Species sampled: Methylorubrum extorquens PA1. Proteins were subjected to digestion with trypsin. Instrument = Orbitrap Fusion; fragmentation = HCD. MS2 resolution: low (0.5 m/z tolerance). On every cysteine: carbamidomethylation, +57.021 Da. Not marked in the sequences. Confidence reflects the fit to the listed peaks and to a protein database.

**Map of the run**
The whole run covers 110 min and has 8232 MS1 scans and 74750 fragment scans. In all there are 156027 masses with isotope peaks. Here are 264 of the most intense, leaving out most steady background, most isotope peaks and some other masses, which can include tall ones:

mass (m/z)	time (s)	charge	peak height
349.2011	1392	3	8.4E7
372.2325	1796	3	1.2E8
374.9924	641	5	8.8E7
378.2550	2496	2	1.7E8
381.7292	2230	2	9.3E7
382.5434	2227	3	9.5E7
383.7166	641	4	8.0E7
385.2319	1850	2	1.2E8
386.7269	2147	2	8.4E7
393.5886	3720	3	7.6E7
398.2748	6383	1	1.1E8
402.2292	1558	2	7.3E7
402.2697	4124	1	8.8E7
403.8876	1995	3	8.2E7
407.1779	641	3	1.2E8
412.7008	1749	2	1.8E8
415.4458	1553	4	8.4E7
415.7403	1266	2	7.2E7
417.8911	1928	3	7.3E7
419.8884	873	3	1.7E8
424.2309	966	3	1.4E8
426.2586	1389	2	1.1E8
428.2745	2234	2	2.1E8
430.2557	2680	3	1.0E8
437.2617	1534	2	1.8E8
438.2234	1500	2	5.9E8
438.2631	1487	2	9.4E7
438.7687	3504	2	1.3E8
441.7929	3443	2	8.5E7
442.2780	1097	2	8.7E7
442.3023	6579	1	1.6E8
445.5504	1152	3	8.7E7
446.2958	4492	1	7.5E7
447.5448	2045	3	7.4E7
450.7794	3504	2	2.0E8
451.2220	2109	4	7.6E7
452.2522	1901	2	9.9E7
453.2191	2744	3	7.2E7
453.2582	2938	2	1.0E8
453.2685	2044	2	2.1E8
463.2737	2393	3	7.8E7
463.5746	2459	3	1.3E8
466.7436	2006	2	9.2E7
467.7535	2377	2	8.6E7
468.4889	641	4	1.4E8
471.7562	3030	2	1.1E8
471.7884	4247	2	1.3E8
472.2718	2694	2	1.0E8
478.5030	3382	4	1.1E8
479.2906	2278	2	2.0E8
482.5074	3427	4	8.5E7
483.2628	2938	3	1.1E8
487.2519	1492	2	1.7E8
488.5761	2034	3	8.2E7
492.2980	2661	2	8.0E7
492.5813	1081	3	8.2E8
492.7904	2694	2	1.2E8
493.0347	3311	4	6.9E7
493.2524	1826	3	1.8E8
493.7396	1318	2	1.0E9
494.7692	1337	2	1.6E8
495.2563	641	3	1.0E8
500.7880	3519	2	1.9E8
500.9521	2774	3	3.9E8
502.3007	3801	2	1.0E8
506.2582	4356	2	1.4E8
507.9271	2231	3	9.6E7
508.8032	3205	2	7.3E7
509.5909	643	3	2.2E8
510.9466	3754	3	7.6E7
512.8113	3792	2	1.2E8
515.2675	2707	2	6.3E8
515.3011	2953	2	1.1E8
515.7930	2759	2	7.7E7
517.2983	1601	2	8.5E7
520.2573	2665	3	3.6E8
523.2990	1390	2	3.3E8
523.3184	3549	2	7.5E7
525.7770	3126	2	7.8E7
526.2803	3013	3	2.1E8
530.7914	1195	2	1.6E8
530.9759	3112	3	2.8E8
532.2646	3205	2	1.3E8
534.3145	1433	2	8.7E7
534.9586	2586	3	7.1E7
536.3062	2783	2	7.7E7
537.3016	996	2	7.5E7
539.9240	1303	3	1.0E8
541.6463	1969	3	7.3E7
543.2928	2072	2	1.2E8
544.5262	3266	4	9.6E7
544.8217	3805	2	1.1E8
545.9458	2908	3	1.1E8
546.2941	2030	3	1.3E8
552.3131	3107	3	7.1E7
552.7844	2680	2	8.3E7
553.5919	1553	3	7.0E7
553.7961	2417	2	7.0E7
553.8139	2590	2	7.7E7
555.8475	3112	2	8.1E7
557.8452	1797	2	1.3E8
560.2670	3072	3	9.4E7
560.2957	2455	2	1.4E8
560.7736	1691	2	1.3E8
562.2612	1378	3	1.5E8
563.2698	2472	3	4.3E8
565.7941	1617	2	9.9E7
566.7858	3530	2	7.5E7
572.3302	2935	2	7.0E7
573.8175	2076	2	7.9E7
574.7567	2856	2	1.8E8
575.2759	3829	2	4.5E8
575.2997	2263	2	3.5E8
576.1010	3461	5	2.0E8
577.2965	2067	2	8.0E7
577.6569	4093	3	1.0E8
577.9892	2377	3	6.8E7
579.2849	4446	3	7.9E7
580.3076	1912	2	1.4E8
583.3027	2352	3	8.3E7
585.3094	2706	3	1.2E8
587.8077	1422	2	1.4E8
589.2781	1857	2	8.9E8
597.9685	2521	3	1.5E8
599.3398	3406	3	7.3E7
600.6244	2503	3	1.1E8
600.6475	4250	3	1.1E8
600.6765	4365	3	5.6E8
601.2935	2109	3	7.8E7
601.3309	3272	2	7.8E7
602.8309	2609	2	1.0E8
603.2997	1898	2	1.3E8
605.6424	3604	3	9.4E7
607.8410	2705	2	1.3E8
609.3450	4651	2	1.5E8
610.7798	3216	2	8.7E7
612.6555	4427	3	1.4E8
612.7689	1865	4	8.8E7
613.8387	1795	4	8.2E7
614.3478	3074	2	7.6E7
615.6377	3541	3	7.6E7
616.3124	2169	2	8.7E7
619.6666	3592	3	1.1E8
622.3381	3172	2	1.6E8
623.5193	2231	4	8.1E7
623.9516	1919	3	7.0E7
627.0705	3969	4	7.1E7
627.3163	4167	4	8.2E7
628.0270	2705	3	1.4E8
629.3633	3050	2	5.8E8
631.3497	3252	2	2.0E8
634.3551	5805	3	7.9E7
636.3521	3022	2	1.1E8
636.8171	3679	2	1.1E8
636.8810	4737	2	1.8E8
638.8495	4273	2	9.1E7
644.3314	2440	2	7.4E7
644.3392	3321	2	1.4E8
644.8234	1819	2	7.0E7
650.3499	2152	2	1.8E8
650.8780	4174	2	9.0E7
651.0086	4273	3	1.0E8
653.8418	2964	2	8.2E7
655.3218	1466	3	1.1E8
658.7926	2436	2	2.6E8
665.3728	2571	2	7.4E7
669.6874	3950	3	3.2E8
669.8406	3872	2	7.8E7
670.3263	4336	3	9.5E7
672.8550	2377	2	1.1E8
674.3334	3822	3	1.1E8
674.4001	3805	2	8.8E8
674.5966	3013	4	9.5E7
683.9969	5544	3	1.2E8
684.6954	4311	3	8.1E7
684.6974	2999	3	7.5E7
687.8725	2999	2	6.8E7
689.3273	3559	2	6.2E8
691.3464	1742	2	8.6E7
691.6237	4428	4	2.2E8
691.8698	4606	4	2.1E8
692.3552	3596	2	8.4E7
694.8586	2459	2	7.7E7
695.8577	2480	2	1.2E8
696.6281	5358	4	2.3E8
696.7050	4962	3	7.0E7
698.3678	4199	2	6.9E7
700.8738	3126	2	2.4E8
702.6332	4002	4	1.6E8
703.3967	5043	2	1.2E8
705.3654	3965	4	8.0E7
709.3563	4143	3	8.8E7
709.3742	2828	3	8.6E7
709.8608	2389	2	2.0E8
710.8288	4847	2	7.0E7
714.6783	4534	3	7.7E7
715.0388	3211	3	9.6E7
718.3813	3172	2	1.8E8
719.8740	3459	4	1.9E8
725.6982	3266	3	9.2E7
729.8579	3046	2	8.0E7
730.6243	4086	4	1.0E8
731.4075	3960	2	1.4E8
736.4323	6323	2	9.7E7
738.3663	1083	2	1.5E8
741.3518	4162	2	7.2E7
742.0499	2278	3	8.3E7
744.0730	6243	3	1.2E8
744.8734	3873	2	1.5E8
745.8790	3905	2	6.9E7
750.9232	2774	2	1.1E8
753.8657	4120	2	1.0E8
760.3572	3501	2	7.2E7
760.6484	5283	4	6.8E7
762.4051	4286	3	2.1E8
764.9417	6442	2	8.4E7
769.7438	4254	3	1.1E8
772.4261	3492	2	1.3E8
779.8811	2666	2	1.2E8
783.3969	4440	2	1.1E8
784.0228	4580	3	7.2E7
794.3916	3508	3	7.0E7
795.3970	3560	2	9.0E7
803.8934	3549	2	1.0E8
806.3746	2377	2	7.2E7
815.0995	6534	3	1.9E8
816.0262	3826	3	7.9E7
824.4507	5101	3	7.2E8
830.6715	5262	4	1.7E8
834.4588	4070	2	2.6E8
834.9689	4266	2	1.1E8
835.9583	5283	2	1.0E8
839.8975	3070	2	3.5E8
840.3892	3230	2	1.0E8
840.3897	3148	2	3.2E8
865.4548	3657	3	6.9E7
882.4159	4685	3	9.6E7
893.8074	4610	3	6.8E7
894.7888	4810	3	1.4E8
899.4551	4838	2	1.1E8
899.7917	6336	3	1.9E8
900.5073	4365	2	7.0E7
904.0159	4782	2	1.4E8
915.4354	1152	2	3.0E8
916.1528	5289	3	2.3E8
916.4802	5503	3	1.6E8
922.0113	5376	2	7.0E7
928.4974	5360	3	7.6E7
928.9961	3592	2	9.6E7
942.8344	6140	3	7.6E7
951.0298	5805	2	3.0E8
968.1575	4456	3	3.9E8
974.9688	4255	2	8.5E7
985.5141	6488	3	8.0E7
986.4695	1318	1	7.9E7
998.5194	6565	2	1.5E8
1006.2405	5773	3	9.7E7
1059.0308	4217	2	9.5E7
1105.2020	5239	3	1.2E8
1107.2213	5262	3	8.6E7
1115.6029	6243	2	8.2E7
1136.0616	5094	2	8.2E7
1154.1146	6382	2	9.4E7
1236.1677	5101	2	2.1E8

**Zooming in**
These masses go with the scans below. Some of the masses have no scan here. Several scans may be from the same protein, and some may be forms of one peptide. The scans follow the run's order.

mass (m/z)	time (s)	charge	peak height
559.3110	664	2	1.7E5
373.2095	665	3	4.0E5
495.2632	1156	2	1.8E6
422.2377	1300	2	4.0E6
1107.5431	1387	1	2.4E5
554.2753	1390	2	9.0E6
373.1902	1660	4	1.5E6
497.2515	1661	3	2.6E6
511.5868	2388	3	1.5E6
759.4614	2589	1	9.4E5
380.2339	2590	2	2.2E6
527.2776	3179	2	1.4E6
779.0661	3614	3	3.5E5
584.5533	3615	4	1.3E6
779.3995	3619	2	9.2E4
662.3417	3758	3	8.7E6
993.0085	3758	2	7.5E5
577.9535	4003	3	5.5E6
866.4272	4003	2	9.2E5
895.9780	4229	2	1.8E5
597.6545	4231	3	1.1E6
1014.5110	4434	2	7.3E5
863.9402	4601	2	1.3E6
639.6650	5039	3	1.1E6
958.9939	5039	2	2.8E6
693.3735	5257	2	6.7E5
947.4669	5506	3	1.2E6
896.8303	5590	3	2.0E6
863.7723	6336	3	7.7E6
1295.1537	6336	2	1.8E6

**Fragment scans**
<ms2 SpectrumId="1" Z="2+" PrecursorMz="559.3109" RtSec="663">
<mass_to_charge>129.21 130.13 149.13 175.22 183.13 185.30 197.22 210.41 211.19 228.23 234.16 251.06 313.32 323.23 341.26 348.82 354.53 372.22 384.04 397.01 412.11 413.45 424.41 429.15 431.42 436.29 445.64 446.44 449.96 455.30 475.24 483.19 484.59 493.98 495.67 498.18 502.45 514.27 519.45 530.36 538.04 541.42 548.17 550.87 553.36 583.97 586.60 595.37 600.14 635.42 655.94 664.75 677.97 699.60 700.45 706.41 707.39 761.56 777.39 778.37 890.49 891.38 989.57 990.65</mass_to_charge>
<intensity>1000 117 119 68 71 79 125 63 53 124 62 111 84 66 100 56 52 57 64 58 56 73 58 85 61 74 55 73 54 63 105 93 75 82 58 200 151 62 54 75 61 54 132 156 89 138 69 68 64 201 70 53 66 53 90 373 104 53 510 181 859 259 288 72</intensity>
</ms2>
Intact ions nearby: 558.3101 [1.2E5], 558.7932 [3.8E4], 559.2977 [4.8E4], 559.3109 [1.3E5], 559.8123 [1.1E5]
Likeliest peptide: KVIAACGGSVR
Confidence: 0.99
Protein: UDP-glucose 6-dehydrogenase (BK022_24125, A0A1S1P0E5, Methylorubrum extorquens)
Peaks accounted for: 175.22 is y1, 228.23 is b2, 313.32 is a3, 323.23 is b3-18, 341.26 is b3, 475.24 is y5, 635.42 is y6, 700.45 is b7, 706.41 is y7, 707.39 is y7+i, 777.39 is y8, 778.37 is y8+i, 890.49 is y9, 891.38 is y9+i, 989.57 is y10, 990.65 is y10+i

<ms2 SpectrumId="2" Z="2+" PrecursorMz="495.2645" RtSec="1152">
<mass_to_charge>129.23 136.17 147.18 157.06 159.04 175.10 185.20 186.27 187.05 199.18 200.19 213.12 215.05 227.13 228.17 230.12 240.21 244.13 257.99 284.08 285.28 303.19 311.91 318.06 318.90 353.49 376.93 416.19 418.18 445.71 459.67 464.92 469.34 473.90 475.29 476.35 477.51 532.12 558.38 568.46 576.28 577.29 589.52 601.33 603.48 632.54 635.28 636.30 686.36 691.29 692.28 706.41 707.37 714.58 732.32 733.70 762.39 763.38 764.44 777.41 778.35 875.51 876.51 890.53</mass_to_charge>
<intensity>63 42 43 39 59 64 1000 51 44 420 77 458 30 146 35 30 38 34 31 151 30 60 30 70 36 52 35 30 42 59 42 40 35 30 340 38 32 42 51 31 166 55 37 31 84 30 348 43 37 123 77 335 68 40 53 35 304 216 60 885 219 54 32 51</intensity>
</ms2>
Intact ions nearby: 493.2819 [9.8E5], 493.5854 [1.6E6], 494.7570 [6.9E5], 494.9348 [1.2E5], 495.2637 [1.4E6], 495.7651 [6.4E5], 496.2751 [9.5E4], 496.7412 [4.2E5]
Against scan 1, the neutral mass is about 128.09 Da lighter. Shared peaks include that scan's y1, y5, y6, y7, y8 and y9. Moved by the same mass: scan 1's b3 to 213.12 (b2 here).
Likeliest peptide: VIAACGGSVR
Confidence: 0.99
Protein: UDP-glucose 6-dehydrogenase (BK022_24125, A0A1S1P0E5, Methylorubrum extorquens)
Peaks accounted for: 157.06 is y1-18, 175.10 is y1, 185.20 is a2, 213.12 is b2, 284.08 is b3, 418.18 is y4, 475.29 is y5, 476.35 is y5+i, 601.33 is a7, 635.28 is y6, 636.30 is y6+i, 706.41 is y7, 707.37 is y7+i, 777.41 is y8, 778.35 is y8+i, 890.53 is y9

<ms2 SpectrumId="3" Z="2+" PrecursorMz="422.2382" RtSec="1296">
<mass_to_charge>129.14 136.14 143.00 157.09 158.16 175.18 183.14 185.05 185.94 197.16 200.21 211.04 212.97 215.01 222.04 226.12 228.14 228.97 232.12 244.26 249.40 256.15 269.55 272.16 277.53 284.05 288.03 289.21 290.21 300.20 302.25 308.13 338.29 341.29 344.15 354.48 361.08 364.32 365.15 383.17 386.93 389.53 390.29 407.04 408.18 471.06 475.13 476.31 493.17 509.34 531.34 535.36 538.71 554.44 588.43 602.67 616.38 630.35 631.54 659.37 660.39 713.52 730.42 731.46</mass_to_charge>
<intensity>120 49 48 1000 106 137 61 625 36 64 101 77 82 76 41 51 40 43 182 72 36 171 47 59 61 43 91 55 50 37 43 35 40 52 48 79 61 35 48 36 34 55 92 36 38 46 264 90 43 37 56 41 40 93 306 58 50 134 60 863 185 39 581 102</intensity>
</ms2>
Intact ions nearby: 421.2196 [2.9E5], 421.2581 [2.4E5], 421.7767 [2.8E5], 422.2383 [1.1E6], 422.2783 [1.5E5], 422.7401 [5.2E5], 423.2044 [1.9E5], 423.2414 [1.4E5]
Likeliest peptide: IAALNEGR
Confidence: 0.99
Protein: UDP-glucose 6-dehydrogenase (BK022_24125, A0A1S1P0E5, Methylorubrum extorquens)
Peaks accounted for: 157.09 is a2, 175.18 is y1, 185.05 is b2, 228.14 is a3, 232.12 is y2, 256.15 is b3, 344.15 is y3-17, 361.08 is y3, 475.13 is y4, 476.31 is y4+i, 588.43 is y5, 659.37 is y6, 660.39 is y6+i, 730.42 is y7, 731.46 is y7+i

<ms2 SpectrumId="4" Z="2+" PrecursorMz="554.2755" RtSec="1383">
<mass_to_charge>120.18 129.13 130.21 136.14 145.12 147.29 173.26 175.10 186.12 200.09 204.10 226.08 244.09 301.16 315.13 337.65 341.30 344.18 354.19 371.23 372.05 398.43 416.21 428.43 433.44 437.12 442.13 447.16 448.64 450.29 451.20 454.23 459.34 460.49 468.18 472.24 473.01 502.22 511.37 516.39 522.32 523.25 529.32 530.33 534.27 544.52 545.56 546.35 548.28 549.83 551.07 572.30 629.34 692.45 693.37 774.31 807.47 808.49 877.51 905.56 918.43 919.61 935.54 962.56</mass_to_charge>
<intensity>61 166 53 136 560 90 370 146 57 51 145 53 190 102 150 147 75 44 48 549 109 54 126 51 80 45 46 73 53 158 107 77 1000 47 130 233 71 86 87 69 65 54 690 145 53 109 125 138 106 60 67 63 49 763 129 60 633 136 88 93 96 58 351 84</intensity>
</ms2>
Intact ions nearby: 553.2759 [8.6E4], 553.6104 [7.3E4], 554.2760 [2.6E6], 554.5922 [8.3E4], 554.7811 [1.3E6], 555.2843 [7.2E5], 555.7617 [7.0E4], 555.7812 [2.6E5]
Likeliest peptide: TAQDYGTPVR
Confidence: 0.99
Protein: UDP-glucose 6-dehydrogenase (BK022_24125, A0A1S1P0E5, Methylorubrum extorquens)
Peaks accounted for: 136.14 is immonium Y, 145.12 is a2, 173.26 is b2, 175.10 is y1, 301.16 is b3, 354.19 is y3-17, 371.23 is y3, 372.05 is y3+i, 416.21 is b4, 454.23 is y4-18, 459.34 is y8-18^2, 468.18 is y8^2, 472.24 is y4, 511.37 is y5-18, 529.32 is y5, 530.33 is y5+i, 545.56 is prec-18^2, 692.45 is y6, 693.37 is y6+i, 807.47 is y7, 808.49 is y7+i, 918.43 is y8-17, 919.61 is y8-17+i, 935.54 is y8

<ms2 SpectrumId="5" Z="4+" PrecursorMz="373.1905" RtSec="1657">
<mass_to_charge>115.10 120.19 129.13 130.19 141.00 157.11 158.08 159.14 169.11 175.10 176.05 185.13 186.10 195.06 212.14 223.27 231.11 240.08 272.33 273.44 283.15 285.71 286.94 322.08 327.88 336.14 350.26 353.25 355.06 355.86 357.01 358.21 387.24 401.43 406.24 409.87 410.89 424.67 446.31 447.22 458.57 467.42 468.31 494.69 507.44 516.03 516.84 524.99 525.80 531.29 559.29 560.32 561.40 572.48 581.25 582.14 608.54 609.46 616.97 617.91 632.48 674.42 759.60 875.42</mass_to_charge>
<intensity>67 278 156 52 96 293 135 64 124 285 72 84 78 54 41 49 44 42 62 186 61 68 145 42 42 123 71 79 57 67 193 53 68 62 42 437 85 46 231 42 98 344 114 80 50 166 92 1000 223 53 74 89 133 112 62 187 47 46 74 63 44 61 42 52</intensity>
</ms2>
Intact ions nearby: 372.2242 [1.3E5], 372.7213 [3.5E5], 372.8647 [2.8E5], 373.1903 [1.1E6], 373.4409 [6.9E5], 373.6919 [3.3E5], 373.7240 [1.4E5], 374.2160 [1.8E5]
Likeliest peptide: EGAAIDDFKRPDR
Confidence: 0.99
Protein: UDP-glucose 6-dehydrogenase (BK022_24125, A0A1S1P0E5, Methylorubrum extorquens)
Peaks accounted for: 120.19 is immonium F, 157.11 is y1-18, 169.11 is b2-18, 175.10 is y1, 240.08 is b3-18, 387.24 is y3, 409.87 is y6^2, 467.42 is y7^2, 524.99 is y8^2, 572.48 is y9-18^2, 616.97 is y10^2

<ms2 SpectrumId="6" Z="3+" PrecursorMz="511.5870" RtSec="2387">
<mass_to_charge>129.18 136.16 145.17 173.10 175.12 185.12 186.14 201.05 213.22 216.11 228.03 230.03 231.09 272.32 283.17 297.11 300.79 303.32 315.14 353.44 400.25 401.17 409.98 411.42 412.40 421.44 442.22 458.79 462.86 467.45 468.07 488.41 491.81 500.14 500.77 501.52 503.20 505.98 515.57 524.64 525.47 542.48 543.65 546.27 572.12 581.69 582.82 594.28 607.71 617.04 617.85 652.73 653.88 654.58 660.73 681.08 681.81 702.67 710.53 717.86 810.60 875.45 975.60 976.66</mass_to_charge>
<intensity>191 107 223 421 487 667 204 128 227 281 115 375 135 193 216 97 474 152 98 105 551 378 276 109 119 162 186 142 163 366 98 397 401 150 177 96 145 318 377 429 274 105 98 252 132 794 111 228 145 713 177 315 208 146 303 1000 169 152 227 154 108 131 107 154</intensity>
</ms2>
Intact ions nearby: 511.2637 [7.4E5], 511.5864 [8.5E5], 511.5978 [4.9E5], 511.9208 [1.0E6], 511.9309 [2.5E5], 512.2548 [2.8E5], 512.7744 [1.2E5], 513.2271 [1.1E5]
Likeliest peptide: none found

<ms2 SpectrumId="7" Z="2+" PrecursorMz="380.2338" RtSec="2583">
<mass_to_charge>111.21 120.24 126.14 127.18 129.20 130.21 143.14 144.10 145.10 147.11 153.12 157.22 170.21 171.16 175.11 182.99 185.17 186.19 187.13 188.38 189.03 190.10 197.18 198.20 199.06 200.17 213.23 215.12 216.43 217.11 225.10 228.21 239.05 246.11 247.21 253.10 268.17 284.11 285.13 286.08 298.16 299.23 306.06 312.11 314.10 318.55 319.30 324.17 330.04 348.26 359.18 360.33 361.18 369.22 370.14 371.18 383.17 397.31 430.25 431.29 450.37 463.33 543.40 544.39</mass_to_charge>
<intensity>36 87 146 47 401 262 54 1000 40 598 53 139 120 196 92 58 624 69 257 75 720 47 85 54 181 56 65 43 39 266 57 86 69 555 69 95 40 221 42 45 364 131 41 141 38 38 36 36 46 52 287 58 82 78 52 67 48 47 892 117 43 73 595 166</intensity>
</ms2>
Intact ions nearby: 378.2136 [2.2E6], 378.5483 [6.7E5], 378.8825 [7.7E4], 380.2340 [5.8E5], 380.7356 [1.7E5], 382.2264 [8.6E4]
Likeliest peptide: DTLALVK
Confidence: 0.85
Protein: UDP-glucose 6-dehydrogenase (BK022_24125, A0A1S1P0E5, Methylorubrum extorquens)
Peaks accounted for: 147.11 is y1, 189.03 is a2, 199.06 is b2-18, 217.11 is b2, 228.21 is y2-18, 246.11 is y2, 312.11 is b3-18, 359.18 is y3, 360.33 is y3+i, 383.17 is b4-18, 430.25 is y4, 431.29 is y4+i, 543.40 is y5, 544.39 is y5+i

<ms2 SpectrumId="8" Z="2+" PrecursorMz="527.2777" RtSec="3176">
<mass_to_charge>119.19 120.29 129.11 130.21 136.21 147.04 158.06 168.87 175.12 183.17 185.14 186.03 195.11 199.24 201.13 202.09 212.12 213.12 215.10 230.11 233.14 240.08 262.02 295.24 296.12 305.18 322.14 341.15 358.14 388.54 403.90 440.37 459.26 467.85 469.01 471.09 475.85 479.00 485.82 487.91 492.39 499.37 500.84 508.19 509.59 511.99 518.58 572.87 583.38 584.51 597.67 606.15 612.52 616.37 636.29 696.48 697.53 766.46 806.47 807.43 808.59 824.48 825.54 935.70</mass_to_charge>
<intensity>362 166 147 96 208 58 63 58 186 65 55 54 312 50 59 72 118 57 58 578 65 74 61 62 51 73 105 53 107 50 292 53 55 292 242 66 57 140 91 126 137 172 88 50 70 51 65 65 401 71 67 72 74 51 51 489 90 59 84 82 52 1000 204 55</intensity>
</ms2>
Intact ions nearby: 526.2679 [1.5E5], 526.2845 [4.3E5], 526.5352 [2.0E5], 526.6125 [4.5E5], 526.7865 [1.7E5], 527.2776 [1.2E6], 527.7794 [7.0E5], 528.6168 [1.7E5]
Likeliest peptide: TQQLNFFR
Confidence: 0.99
Protein: Probable GTP-binding protein EngB (engB, A0A1S1P049, Methylorubrum extorquens)
Peaks accounted for: 158.06 is y1-17, 175.12 is y1, 202.09 is a2, 212.12 is b2-18, 230.11 is b2, 305.18 is y2-17, 322.14 is y2, 341.15 is b3-17, 358.14 is b3, 583.38 is y4, 584.51 is y4+i, 696.48 is y5, 697.53 is y5+i, 806.47 is y6-18, 824.48 is y6, 825.54 is y6+i

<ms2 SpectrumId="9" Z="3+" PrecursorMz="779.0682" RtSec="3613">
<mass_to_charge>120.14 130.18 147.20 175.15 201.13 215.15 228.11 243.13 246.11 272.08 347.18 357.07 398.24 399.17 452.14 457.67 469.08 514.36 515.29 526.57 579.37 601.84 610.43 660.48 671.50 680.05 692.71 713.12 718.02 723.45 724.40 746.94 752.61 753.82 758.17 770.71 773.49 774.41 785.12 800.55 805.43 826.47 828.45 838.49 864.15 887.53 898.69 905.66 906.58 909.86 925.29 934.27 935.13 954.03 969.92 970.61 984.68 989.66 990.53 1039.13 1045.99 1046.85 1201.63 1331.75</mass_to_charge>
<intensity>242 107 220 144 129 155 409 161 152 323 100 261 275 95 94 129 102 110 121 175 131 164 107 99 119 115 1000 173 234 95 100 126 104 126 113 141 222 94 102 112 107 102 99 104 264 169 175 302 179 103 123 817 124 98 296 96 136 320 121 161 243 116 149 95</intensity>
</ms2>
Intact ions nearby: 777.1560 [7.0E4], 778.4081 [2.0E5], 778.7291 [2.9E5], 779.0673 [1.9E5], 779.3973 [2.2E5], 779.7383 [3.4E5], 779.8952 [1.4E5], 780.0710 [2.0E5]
Likeliest peptide: FLHAGPGYGGSCFPKDTLALVK
Confidence: 0.99
Protein: UDP-glucose 6-dehydrogenase (BK022_24125, A0A1S1P0E5, Methylorubrum extorquens)
Peaks accounted for: 120.14 is immonium F, 130.18 is y1-17, 147.20 is y1, 228.11 is y2-18, 243.13 is b2-18, 246.11 is y2, 272.08 is y5^2, 398.24 is b3, 399.17 is b3+i, 469.08 is b4, 692.71 is y20^3, 746.94 is y14^2, 828.45 is y15^2, 887.53 is y8, 905.66 is y17^2, 934.27 is y18^2, 969.92 is y19^2, 984.68 is y9, 1045.99 is b20^2

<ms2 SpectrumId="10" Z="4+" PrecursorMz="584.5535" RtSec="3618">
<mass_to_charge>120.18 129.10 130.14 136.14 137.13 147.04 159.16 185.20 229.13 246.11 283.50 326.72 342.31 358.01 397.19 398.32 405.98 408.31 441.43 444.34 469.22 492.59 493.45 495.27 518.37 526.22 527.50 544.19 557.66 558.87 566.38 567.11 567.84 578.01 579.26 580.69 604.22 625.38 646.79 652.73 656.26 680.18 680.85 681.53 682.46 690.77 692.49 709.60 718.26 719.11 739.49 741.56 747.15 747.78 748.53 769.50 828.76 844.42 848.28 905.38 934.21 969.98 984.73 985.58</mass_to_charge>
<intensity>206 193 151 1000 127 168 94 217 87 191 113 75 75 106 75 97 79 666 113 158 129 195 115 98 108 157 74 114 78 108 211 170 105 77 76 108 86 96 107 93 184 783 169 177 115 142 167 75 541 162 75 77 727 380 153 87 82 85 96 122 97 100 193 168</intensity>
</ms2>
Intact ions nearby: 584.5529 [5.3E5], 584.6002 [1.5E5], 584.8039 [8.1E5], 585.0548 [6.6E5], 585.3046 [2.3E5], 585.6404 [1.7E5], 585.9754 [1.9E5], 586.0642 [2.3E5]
Same neutral mass as scan 9, at another charge and at about the same time. Shared peaks include scan 9's y2, y9, y14^2, y15^2, y17^2, y18^2, y19^2 and y20^3.
Likeliest peptide: FLHAGPGYGGSCFPKDTLALVK
Confidence: 0.99
Protein: UDP-glucose 6-dehydrogenase (BK022_24125, A0A1S1P0E5, Methylorubrum extorquens)
Peaks accounted for: 129.10 is y1-18, 136.14 is immonium Y, 147.04 is y1, 229.13 is y2-17, 246.11 is y2, 342.31 is y3-17, 398.32 is b3, 444.34 is y8^2, 469.22 is b4, 526.22 is b5, 604.22 is y17^3, 646.79 is y11^2 or y19^3, 680.18 is b7, 692.49 is y20^3, 718.26 is y13^2, 741.56 is y7-18, 747.15 is y14^2, 828.76 is y15^2, 905.38 is y17^2, 934.21 is y18^2, 969.98 is y19^2, 984.73 is y9

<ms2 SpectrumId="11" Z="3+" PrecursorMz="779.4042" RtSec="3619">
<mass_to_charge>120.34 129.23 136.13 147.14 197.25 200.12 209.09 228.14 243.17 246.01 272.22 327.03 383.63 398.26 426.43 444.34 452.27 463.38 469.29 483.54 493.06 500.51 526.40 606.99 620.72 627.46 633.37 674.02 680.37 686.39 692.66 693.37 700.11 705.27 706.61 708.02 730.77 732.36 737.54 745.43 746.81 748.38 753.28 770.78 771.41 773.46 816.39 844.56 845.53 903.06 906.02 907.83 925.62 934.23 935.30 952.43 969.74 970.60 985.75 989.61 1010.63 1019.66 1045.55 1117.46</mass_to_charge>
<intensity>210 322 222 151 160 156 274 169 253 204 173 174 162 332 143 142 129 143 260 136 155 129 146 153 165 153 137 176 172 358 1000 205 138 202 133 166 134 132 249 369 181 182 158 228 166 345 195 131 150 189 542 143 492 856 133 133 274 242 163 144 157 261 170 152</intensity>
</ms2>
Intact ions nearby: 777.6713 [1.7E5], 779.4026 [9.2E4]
Likeliest peptide: FLHAGPGYGGSCFPKDTLALVK via the M+1 peak
Confidence: 0.85
Protein: UDP-glucose 6-dehydrogenase (BK022_24125, A0A1S1P0E5, Methylorubrum extorquens)
Peaks accounted for: 129.23 is y1-18, 136.13 is immonium Y, 147.14 is y1, 228.14 is y2-18, 243.17 is b2-18, 246.01 is y2, 398.26 is b3, 444.34 is y8^2, 469.29 is b4, 526.40 is b5 or y5-17, 627.46 is y6-17, 680.37 is b7, 692.66 is y20^3, 746.81 is y14^2, 773.46 is prec-18^3, 934.23 is y18^2, 969.74 is y19^2, 1045.55 is b20^2

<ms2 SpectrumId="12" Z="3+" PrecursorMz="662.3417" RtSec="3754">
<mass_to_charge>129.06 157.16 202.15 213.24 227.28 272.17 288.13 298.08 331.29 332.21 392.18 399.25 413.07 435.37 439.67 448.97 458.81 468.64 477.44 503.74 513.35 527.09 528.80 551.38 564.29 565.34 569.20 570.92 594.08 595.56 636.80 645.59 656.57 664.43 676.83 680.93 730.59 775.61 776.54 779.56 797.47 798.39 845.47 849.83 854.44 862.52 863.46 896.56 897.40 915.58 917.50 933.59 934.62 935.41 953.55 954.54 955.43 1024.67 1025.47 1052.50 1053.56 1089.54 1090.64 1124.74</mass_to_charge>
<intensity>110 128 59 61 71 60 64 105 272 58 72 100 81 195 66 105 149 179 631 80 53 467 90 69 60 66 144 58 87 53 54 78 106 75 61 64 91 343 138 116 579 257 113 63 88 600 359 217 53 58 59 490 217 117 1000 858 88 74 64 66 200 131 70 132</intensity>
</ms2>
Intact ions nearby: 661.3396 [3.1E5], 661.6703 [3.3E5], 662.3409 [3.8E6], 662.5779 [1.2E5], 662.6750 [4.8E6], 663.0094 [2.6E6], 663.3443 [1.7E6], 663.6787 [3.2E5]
Likeliest peptide: EARPDIDVGVASNPEFLR
Confidence: 0.99
Protein: UDP-glucose 6-dehydrogenase (BK022_24125, A0A1S1P0E5, Methylorubrum extorquens)
Peaks accounted for: 157.16 is y1-18, 331.29 is y5^2, 399.25 is b7^2, 435.37 is y3, 448.97 is b8^2, 477.44 is b9^2, 527.09 is b10^2, 551.38 is b5-18, 564.29 is y4, 569.20 is b5, 656.57 is prec-18^3, 664.43 is b6-18, 775.61 is y6, 776.54 is y6+i, 797.47 is b7, 798.39 is b7+i, 845.47 is y7-17, 862.52 is y7, 863.46 is y7+i, 896.56 is b8, 897.40 is b8+i, 915.58 is y8-18, 933.59 is y8, 934.62 is y8+i, 953.55 is b9, 1052.50 is b10, 1089.54 is y10, 1090.64 is y10+i

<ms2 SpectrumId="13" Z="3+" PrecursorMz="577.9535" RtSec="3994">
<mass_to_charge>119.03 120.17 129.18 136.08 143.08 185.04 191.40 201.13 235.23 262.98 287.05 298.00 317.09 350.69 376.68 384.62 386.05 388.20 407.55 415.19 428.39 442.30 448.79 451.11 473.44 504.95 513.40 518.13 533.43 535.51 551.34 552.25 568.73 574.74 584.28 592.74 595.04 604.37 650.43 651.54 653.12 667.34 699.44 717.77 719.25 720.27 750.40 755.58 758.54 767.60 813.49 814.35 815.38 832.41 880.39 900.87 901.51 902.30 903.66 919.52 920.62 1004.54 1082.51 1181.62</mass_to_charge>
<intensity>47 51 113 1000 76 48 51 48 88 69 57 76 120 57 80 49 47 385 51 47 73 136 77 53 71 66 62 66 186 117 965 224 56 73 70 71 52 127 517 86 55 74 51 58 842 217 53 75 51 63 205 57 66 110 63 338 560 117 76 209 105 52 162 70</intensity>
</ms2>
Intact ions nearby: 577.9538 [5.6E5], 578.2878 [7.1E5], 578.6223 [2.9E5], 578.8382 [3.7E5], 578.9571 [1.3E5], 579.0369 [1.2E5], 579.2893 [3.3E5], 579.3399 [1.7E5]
Likeliest peptide: RGDGFADLSYVYAAAR
Confidence: 0.99
Protein: UDP-glucose 6-dehydrogenase (BK022_24125, A0A1S1P0E5, Methylorubrum extorquens)
Peaks accounted for: 120.17 is immonium F, 129.18 is a1, 136.08 is immonium Y, 388.20 is y4, 551.34 is y5, 552.25 is y5+i, 604.37 is b6, 650.43 is y6, 651.54 is y6+i, 719.25 is b7, 720.27 is b7+i, 813.49 is y7, 814.35 is y7+i, 815.38 is b8-17, 832.41 is b8, 901.51 is b9-18, 919.52 is b9, 920.62 is b9+i, 1082.51 is b10, 1181.62 is b11

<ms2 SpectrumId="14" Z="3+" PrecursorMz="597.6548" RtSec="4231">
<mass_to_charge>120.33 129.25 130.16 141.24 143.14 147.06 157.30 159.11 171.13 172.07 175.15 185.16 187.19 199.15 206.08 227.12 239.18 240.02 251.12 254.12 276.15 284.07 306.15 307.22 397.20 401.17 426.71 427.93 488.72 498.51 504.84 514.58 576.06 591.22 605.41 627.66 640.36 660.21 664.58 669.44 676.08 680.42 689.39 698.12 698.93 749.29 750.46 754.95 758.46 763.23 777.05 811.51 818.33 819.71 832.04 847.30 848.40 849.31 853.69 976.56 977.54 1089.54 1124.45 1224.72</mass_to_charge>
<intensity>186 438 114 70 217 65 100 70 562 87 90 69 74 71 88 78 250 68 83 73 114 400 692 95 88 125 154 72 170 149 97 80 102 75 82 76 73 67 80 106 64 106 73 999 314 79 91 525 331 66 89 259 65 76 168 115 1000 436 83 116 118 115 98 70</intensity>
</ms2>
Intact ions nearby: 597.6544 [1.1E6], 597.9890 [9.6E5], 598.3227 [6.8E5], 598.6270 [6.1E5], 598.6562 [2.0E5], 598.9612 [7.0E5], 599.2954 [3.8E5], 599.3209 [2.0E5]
Likeliest peptide: VALLGLTFKPNTDDMR
Confidence: 0.99
Protein: UDP-glucose 6-dehydrogenase (BK022_24125, A0A1S1P0E5, Methylorubrum extorquens)
Peaks accounted for: 143.14 is a2, 171.13 is b2, 175.15 is y1, 199.15 is b4^2, 284.07 is b3, 306.15 is y2, 397.20 is b4, 488.72 is y8^2, 640.36 is a7, 669.44 is y11^2, 698.12 is y12^2, 848.40 is y7, 849.31 is y7+i, 976.56 is y8, 1224.72 is y10

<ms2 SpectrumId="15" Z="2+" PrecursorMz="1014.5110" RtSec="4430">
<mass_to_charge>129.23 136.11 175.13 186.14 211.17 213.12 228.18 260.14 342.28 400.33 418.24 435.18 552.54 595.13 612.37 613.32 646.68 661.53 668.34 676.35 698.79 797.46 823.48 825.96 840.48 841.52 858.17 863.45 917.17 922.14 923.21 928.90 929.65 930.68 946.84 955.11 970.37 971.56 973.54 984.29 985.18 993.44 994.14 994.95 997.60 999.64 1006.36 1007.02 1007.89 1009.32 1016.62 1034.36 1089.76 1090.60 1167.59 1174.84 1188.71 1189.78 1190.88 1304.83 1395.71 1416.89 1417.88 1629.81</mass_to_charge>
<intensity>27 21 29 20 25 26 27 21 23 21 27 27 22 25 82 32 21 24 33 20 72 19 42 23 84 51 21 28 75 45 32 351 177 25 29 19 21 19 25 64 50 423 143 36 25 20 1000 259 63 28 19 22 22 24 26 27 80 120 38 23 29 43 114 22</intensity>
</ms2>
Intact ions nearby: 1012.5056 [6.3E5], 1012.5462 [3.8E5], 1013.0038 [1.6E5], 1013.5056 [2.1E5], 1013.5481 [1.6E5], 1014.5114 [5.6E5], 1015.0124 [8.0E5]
Likeliest peptide: (carb)-EARPDIDVGVASNPEFLR
Confidence: 0.35
Protein: UDP-glucose 6-dehydrogenase (BK022_24125, A0A1S1P0E5, Methylorubrum extorquens), if the peptide is right
Peaks accounted for: 175.13 is y1, 400.33 is b3, 418.24 is y3-17, 435.18 is y3, 612.37 is b5, 613.32 is b5+i, 661.53 is y5, 823.48 is b7-17, 840.48 is b7, 841.52 is b7+i, 928.90 is y17^2, 1089.76 is y10, 1188.71 is y11, 1416.89 is y13

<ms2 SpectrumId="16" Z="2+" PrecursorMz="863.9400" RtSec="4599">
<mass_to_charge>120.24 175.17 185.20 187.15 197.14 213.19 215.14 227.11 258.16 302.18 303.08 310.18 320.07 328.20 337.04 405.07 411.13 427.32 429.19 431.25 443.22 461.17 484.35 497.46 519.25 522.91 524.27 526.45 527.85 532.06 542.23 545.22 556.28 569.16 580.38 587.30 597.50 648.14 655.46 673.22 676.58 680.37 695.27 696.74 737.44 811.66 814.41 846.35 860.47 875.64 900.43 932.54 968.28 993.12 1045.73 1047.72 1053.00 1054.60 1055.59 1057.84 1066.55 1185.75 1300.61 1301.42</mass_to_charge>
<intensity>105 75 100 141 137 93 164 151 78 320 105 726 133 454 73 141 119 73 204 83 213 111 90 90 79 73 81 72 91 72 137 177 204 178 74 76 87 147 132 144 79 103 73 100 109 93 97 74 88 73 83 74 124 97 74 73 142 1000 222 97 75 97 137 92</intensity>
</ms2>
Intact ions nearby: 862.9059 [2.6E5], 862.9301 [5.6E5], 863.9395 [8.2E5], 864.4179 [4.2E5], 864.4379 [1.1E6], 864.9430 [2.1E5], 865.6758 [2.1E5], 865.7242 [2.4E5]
Likeliest peptide: LTLVDMPGYGYAAVEK
Confidence: 0.99
Protein: Probable GTP-binding protein EngB (engB, A0A1S1P049, Methylorubrum extorquens)
Peaks accounted for: 187.15 is a2, 197.14 is b2-18, 215.14 is b2, 258.16 is y2-18, 310.18 is b3-18, 328.20 is b3, 427.32 is b4, 429.19 is y4-17, 524.27 is b5-18, 527.85 is y10^2, 542.23 is b5, 655.46 is b6-18, 673.22 is b6, 680.37 is y6, 737.44 is y7, 900.43 is y8, 1047.72 is b10, 1054.60 is y10, 1055.59 is y10+i, 1185.75 is y11, 1300.61 is y12, 1301.42 is y12+i

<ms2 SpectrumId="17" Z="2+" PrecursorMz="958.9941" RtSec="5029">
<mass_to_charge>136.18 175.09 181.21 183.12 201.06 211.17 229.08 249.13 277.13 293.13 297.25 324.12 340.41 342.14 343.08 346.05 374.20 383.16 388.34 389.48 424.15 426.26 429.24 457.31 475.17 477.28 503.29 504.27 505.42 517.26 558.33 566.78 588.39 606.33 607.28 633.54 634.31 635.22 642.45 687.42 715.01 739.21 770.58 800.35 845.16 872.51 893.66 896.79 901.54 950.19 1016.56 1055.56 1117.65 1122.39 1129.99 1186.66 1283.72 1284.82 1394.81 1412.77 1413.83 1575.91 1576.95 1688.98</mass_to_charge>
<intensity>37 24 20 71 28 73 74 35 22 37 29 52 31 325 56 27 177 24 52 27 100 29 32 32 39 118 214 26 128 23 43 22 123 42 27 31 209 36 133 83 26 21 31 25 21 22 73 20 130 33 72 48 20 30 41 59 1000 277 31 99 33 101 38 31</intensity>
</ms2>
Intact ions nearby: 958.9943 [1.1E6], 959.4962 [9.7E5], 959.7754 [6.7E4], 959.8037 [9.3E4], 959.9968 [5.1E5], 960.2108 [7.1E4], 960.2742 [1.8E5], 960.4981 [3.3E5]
Likeliest peptide: MPIYEPGLDTLVAENVR
Confidence: 0.99
Protein: a variant or close relative of UDP-glucose 6-dehydrogenase (BK022_24125, A0A1S1P0E5, Methylorubrum extorquens)
Peaks accounted for: 136.18 is immonium Y, 175.09 is y1, 201.06 is a2, 211.17 is b2-18, 229.08 is b2, 324.12 is b3-18, 342.14 is b3, 388.34 is y3, 477.28 is a4, 505.42 is b4, 517.26 is y4, 588.39 is y5, 606.33 is a5, 634.31 is b5, 635.22 is b5+i, 642.45 is y12^2, 687.42 is y6, 800.35 is y7, 845.16 is y15^2, 893.66 is y16^2, 901.54 is y8, 950.19 is prec-18^2, 1117.65 is b10, 1186.66 is y11, 1283.72 is y12, 1284.82 is y12+i, 1394.81 is y13-18, 1412.77 is y13, 1413.83 is y13+i, 1575.91 is y14, 1576.95 is y14+i, 1688.98 is y15

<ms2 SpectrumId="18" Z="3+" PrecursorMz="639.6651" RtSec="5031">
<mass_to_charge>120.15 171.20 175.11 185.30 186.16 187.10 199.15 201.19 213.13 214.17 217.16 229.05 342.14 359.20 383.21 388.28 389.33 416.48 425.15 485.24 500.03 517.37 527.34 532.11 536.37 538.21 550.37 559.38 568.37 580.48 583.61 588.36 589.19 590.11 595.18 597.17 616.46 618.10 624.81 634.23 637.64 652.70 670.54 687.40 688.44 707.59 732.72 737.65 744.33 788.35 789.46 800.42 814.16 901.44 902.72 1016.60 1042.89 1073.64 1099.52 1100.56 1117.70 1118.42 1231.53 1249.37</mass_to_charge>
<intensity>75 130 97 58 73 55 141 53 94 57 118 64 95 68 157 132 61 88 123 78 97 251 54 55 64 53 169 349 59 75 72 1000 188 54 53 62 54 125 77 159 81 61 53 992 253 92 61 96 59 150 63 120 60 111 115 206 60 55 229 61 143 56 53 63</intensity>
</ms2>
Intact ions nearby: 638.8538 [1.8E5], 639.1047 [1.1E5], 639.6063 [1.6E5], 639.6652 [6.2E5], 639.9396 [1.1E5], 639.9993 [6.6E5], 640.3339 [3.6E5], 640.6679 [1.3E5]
The same neutral mass as scan 17, at another charge and at about the same time. Shared peaks include that scan's b3, b5, y1, y3, y4, y5, y6 and y7.
Likeliest peptide: MPIYEPGLDTLVAENVR
Confidence: 0.99
Protein: a variant or close relative of UDP-glucose 6-dehydrogenase (BK022_24125, A0A1S1P0E5, Methylorubrum extorquens)
Peaks accounted for: 175.11 is y1, 201.19 is a2, 229.05 is b2, 342.14 is b3, 388.28 is y3, 500.03 is y9-18^2 or b9-18^2, 517.37 is y4, 550.37 is b10-18^2, 559.38 is b10^2, 588.36 is y5, 589.19 is y5+i, 634.23 is b5, 687.40 is y6, 688.44 is y6+i, 788.35 is b7, 789.46 is b7+i, 800.42 is y7, 901.44 is b8 or y8, 1016.60 is y9 or b9, 1099.52 is b10-18, 1100.56 is b10-18+i

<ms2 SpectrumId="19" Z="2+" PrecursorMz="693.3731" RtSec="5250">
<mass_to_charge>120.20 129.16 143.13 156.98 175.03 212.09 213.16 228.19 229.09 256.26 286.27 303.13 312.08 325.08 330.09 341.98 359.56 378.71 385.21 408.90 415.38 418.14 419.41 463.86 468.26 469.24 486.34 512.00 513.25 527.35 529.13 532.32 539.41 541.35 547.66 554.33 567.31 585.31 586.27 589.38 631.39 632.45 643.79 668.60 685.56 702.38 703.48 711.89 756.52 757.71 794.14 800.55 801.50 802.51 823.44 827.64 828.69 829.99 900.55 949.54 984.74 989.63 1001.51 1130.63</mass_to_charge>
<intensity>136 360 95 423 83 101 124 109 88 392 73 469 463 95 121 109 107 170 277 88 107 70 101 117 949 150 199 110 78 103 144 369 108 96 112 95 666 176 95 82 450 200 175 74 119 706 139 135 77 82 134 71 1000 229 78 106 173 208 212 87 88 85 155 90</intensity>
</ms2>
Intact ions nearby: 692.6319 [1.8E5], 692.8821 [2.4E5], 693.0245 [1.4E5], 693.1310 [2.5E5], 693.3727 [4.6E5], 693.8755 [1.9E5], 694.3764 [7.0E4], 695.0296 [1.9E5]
Likeliest peptide: (carb)-IVETVVAVNDQR
Confidence: 0.90
Protein: UDP-glucose 6-dehydrogenase (BK022_24125, A0A1S1P0E5, Methylorubrum extorquens)
Peaks accounted for: 129.16 is a1, 175.03 is y1, 228.19 is a2, 256.26 is b2, 286.27 is y2-17, 303.13 is y2, 385.21 is b3, 418.14 is y3, 468.26 is b4-18, 469.24 is b4-18+i, 486.34 is b4, 532.32 is y4, 567.31 is b5-18, 585.31 is b5, 631.39 is y5, 632.45 is y5+i, 702.38 is y6, 703.48 is y6+i, 801.50 is y7, 802.51 is y7+i, 900.55 is y8, 1001.51 is y9, 1130.63 is y10

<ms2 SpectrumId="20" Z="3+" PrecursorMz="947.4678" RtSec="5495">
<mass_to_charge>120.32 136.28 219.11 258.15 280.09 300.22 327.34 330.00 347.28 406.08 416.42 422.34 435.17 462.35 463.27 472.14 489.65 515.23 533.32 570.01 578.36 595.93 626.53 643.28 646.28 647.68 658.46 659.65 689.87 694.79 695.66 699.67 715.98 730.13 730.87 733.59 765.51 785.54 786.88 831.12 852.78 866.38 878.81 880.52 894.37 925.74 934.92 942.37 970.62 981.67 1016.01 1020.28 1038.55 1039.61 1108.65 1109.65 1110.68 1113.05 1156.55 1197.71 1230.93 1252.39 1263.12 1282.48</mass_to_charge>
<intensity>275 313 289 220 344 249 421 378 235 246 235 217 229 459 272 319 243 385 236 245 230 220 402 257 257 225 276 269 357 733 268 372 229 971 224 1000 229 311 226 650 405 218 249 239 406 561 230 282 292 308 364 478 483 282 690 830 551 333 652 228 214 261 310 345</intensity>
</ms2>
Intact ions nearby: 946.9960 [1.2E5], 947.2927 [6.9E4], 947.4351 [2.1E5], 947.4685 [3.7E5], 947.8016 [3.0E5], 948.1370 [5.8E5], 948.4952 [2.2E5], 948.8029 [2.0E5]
Likeliest peptide: no peptide assigned

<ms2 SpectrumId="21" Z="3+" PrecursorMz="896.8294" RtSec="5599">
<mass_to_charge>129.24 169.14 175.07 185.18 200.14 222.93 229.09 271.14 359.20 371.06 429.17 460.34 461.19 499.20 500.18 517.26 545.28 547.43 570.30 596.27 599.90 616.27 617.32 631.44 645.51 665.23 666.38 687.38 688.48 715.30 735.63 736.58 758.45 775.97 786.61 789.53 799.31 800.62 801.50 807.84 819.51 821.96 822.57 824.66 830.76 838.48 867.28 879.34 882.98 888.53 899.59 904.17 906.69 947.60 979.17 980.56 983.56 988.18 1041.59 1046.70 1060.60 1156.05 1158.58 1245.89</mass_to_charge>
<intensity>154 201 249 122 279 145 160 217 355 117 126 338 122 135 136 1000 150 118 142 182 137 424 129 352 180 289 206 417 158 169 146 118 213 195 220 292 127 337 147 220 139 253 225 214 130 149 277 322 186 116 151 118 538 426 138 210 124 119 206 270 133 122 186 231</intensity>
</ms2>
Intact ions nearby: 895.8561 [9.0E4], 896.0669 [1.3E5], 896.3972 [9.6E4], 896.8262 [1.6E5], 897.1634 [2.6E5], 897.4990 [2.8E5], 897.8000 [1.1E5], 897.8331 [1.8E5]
Likeliest peptide: LTFSTDLKPAVAQAQAVFIAVGTPSR
Confidence: 0.99
Protein: UDP-glucose 6-dehydrogenase (BK022_24125, A0A1S1P0E5, Methylorubrum extorquens)
Peaks accounted for: 175.07 is y1, 359.20 is y3, 460.34 is y4, 461.19 is y4+i, 499.20 is y5-18, 517.26 is y5, 616.27 is y6, 617.32 is y6+i, 665.23 is b6, 687.38 is y7, 688.48 is y7+i, 758.45 is y15^2, 786.61 is b15^2, 800.62 is y8, 801.50 is y8+i, 807.84 is y16^2, 821.96 is b16^2, 888.53 is b8-18, 906.69 is b8, 947.60 is y9, 1046.70 is y10, 1245.89 is y12

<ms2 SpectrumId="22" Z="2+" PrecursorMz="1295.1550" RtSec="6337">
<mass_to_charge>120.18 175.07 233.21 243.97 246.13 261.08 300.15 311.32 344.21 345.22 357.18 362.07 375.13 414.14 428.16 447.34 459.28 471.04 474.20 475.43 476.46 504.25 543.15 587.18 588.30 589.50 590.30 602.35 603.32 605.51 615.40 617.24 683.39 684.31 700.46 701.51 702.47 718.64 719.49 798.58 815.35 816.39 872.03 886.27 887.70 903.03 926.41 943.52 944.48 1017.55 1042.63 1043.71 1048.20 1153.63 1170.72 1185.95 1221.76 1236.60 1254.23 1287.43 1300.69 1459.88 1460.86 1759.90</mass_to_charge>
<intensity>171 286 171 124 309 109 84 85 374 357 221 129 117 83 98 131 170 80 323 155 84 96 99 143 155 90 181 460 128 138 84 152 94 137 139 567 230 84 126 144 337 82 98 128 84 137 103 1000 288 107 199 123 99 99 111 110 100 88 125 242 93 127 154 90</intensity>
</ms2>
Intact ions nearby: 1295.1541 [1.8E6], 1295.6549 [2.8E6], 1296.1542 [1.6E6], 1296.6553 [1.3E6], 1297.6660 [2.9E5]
Likeliest peptide: ITFINEIADLCEQVGANVQEVAR
Confidence: 0.99
Protein: UDP-glucose 6-dehydrogenase (BK022_24125, A0A1S1P0E5, Methylorubrum extorquens)
Peaks accounted for: 120.18 is immonium F, 175.07 is y1, 246.13 is y2, 344.21 is b3-18, 362.07 is b3, 447.34 is a4, 474.20 is y4, 602.35 is y5, 603.32 is y5+i, 683.39 is y6-18, 684.31 is y6-17, 700.46 is b6-18, 701.51 is y6, 702.47 is y6+i, 815.35 is y7, 816.39 is y7+i, 886.27 is y8, 926.41 is y9-17, 943.52 is y9, 944.48 is y9+i, 1017.55 is b9, 1042.63 is y10, 1043.71 is y10+i, 1153.63 is y11-17, 1170.72 is y11, 1459.88 is y13

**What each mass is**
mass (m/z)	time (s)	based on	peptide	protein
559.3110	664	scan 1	KVIAACGGSVR	UDP-glucose 6-dehydrogenase (A0A1S1P0E5)
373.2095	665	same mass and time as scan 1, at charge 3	KVIAACGGSVR	UDP-glucose 6-dehydrogenase (A0A1S1P0E5)
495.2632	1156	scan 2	VIAACGGSVR	UDP-glucose 6-dehydrogenase (A0A1S1P0E5)
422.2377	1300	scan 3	IAALNEGR	UDP-glucose 6-dehydrogenase (A0A1S1P0E5)
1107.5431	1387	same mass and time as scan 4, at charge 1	TAQDYGTPVR	UDP-glucose 6-dehydrogenase (A0A1S1P0E5)
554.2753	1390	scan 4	TAQDYGTPVR	UDP-glucose 6-dehydrogenase (A0A1S1P0E5)
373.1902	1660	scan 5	EGAAIDDFKRPDR	UDP-glucose 6-dehydrogenase (A0A1S1P0E5)
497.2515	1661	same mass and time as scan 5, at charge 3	EGAAIDDFKRPDR	UDP-glucose 6-dehydrogenase (A0A1S1P0E5)
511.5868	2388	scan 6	unknown	-
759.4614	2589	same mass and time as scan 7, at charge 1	DTLALVK	UDP-glucose 6-dehydrogenase (A0A1S1P0E5)
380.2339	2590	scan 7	DTLALVK	UDP-glucose 6-dehydrogenase (A0A1S1P0E5)
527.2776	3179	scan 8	TQQLNFFR	engB
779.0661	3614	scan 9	FLHAGPGYGGSCFPKDTLALVK	UDP-glucose 6-dehydrogenase (A0A1S1P0E5)
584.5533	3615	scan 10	FLHAGPGYGGSCFPKDTLALVK	UDP-glucose 6-dehydrogenase (A0A1S1P0E5)
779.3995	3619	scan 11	FLHAGPGYGGSCFPKDTLALVK via the M+1 peak	UDP-glucose 6-dehydrogenase (A0A1S1P0E5)
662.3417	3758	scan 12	EARPDIDVGVASNPEFLR	UDP-glucose 6-dehydrogenase (A0A1S1P0E5)
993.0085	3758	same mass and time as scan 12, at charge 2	EARPDIDVGVASNPEFLR	UDP-glucose 6-dehydrogenase (A0A1S1P0E5)
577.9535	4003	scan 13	RGDGFADLSYVYAAAR	UDP-glucose 6-dehydrogenase (A0A1S1P0E5)
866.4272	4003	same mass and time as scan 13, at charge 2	RGDGFADLSYVYAAAR	UDP-glucose 6-dehydrogenase (A0A1S1P0E5)
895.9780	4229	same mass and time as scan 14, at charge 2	VALLGLTFKPNTDDMR	UDP-glucose 6-dehydrogenase (A0A1S1P0E5)
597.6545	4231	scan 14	VALLGLTFKPNTDDMR	UDP-glucose 6-dehydrogenase (A0A1S1P0E5)
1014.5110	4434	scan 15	(carb)-EARPDIDVGVASNPEFLR (only a guess)	UDP-glucose 6-dehydrogenase (A0A1S1P0E5), if the peptide is right
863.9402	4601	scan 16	LTLVDMPGYGYAAVEK	engB
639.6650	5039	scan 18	MPIYEPGLDTLVAENVR	a variant or close relative of UDP-glucose 6-dehydrogenase (A0A1S1P0E5)
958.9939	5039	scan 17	MPIYEPGLDTLVAENVR	a variant or close relative of UDP-glucose 6-dehydrogenase (A0A1S1P0E5)
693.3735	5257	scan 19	(carb)-IVETVVAVNDQR	UDP-glucose 6-dehydrogenase (A0A1S1P0E5)
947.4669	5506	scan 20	unknown	-
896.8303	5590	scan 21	LTFSTDLKPAVAQAQAVFIAVGTPSR	UDP-glucose 6-dehydrogenase (A0A1S1P0E5)
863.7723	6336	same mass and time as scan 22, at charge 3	ITFINEIADLCEQVGANVQEVAR	UDP-glucose 6-dehydrogenase (A0A1S1P0E5)
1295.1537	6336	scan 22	ITFINEIADLCEQVGANVQEVAR	UDP-glucose 6-dehydrogenase (A0A1S1P0E5)

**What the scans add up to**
- Scans 1, 2, 3, 4, 5, 7, 9, 10, 11, 12, 13, 14, 17, 18, 19, 21 and 22: 14 peptides of UDP-glucose 6-dehydrogenase (BK022_24125, A0A1S1P0E5, Methylorubrum extorquens) or of its close relatives. Scan 15 may belong here too.
- Scans 8 and 16: 2 peptides of Probable GTP-binding protein EngB (engB, A0A1S1P049, Methylorubrum extorquens). These scans cover residues 78-85 and 90-105 of its 219 residues.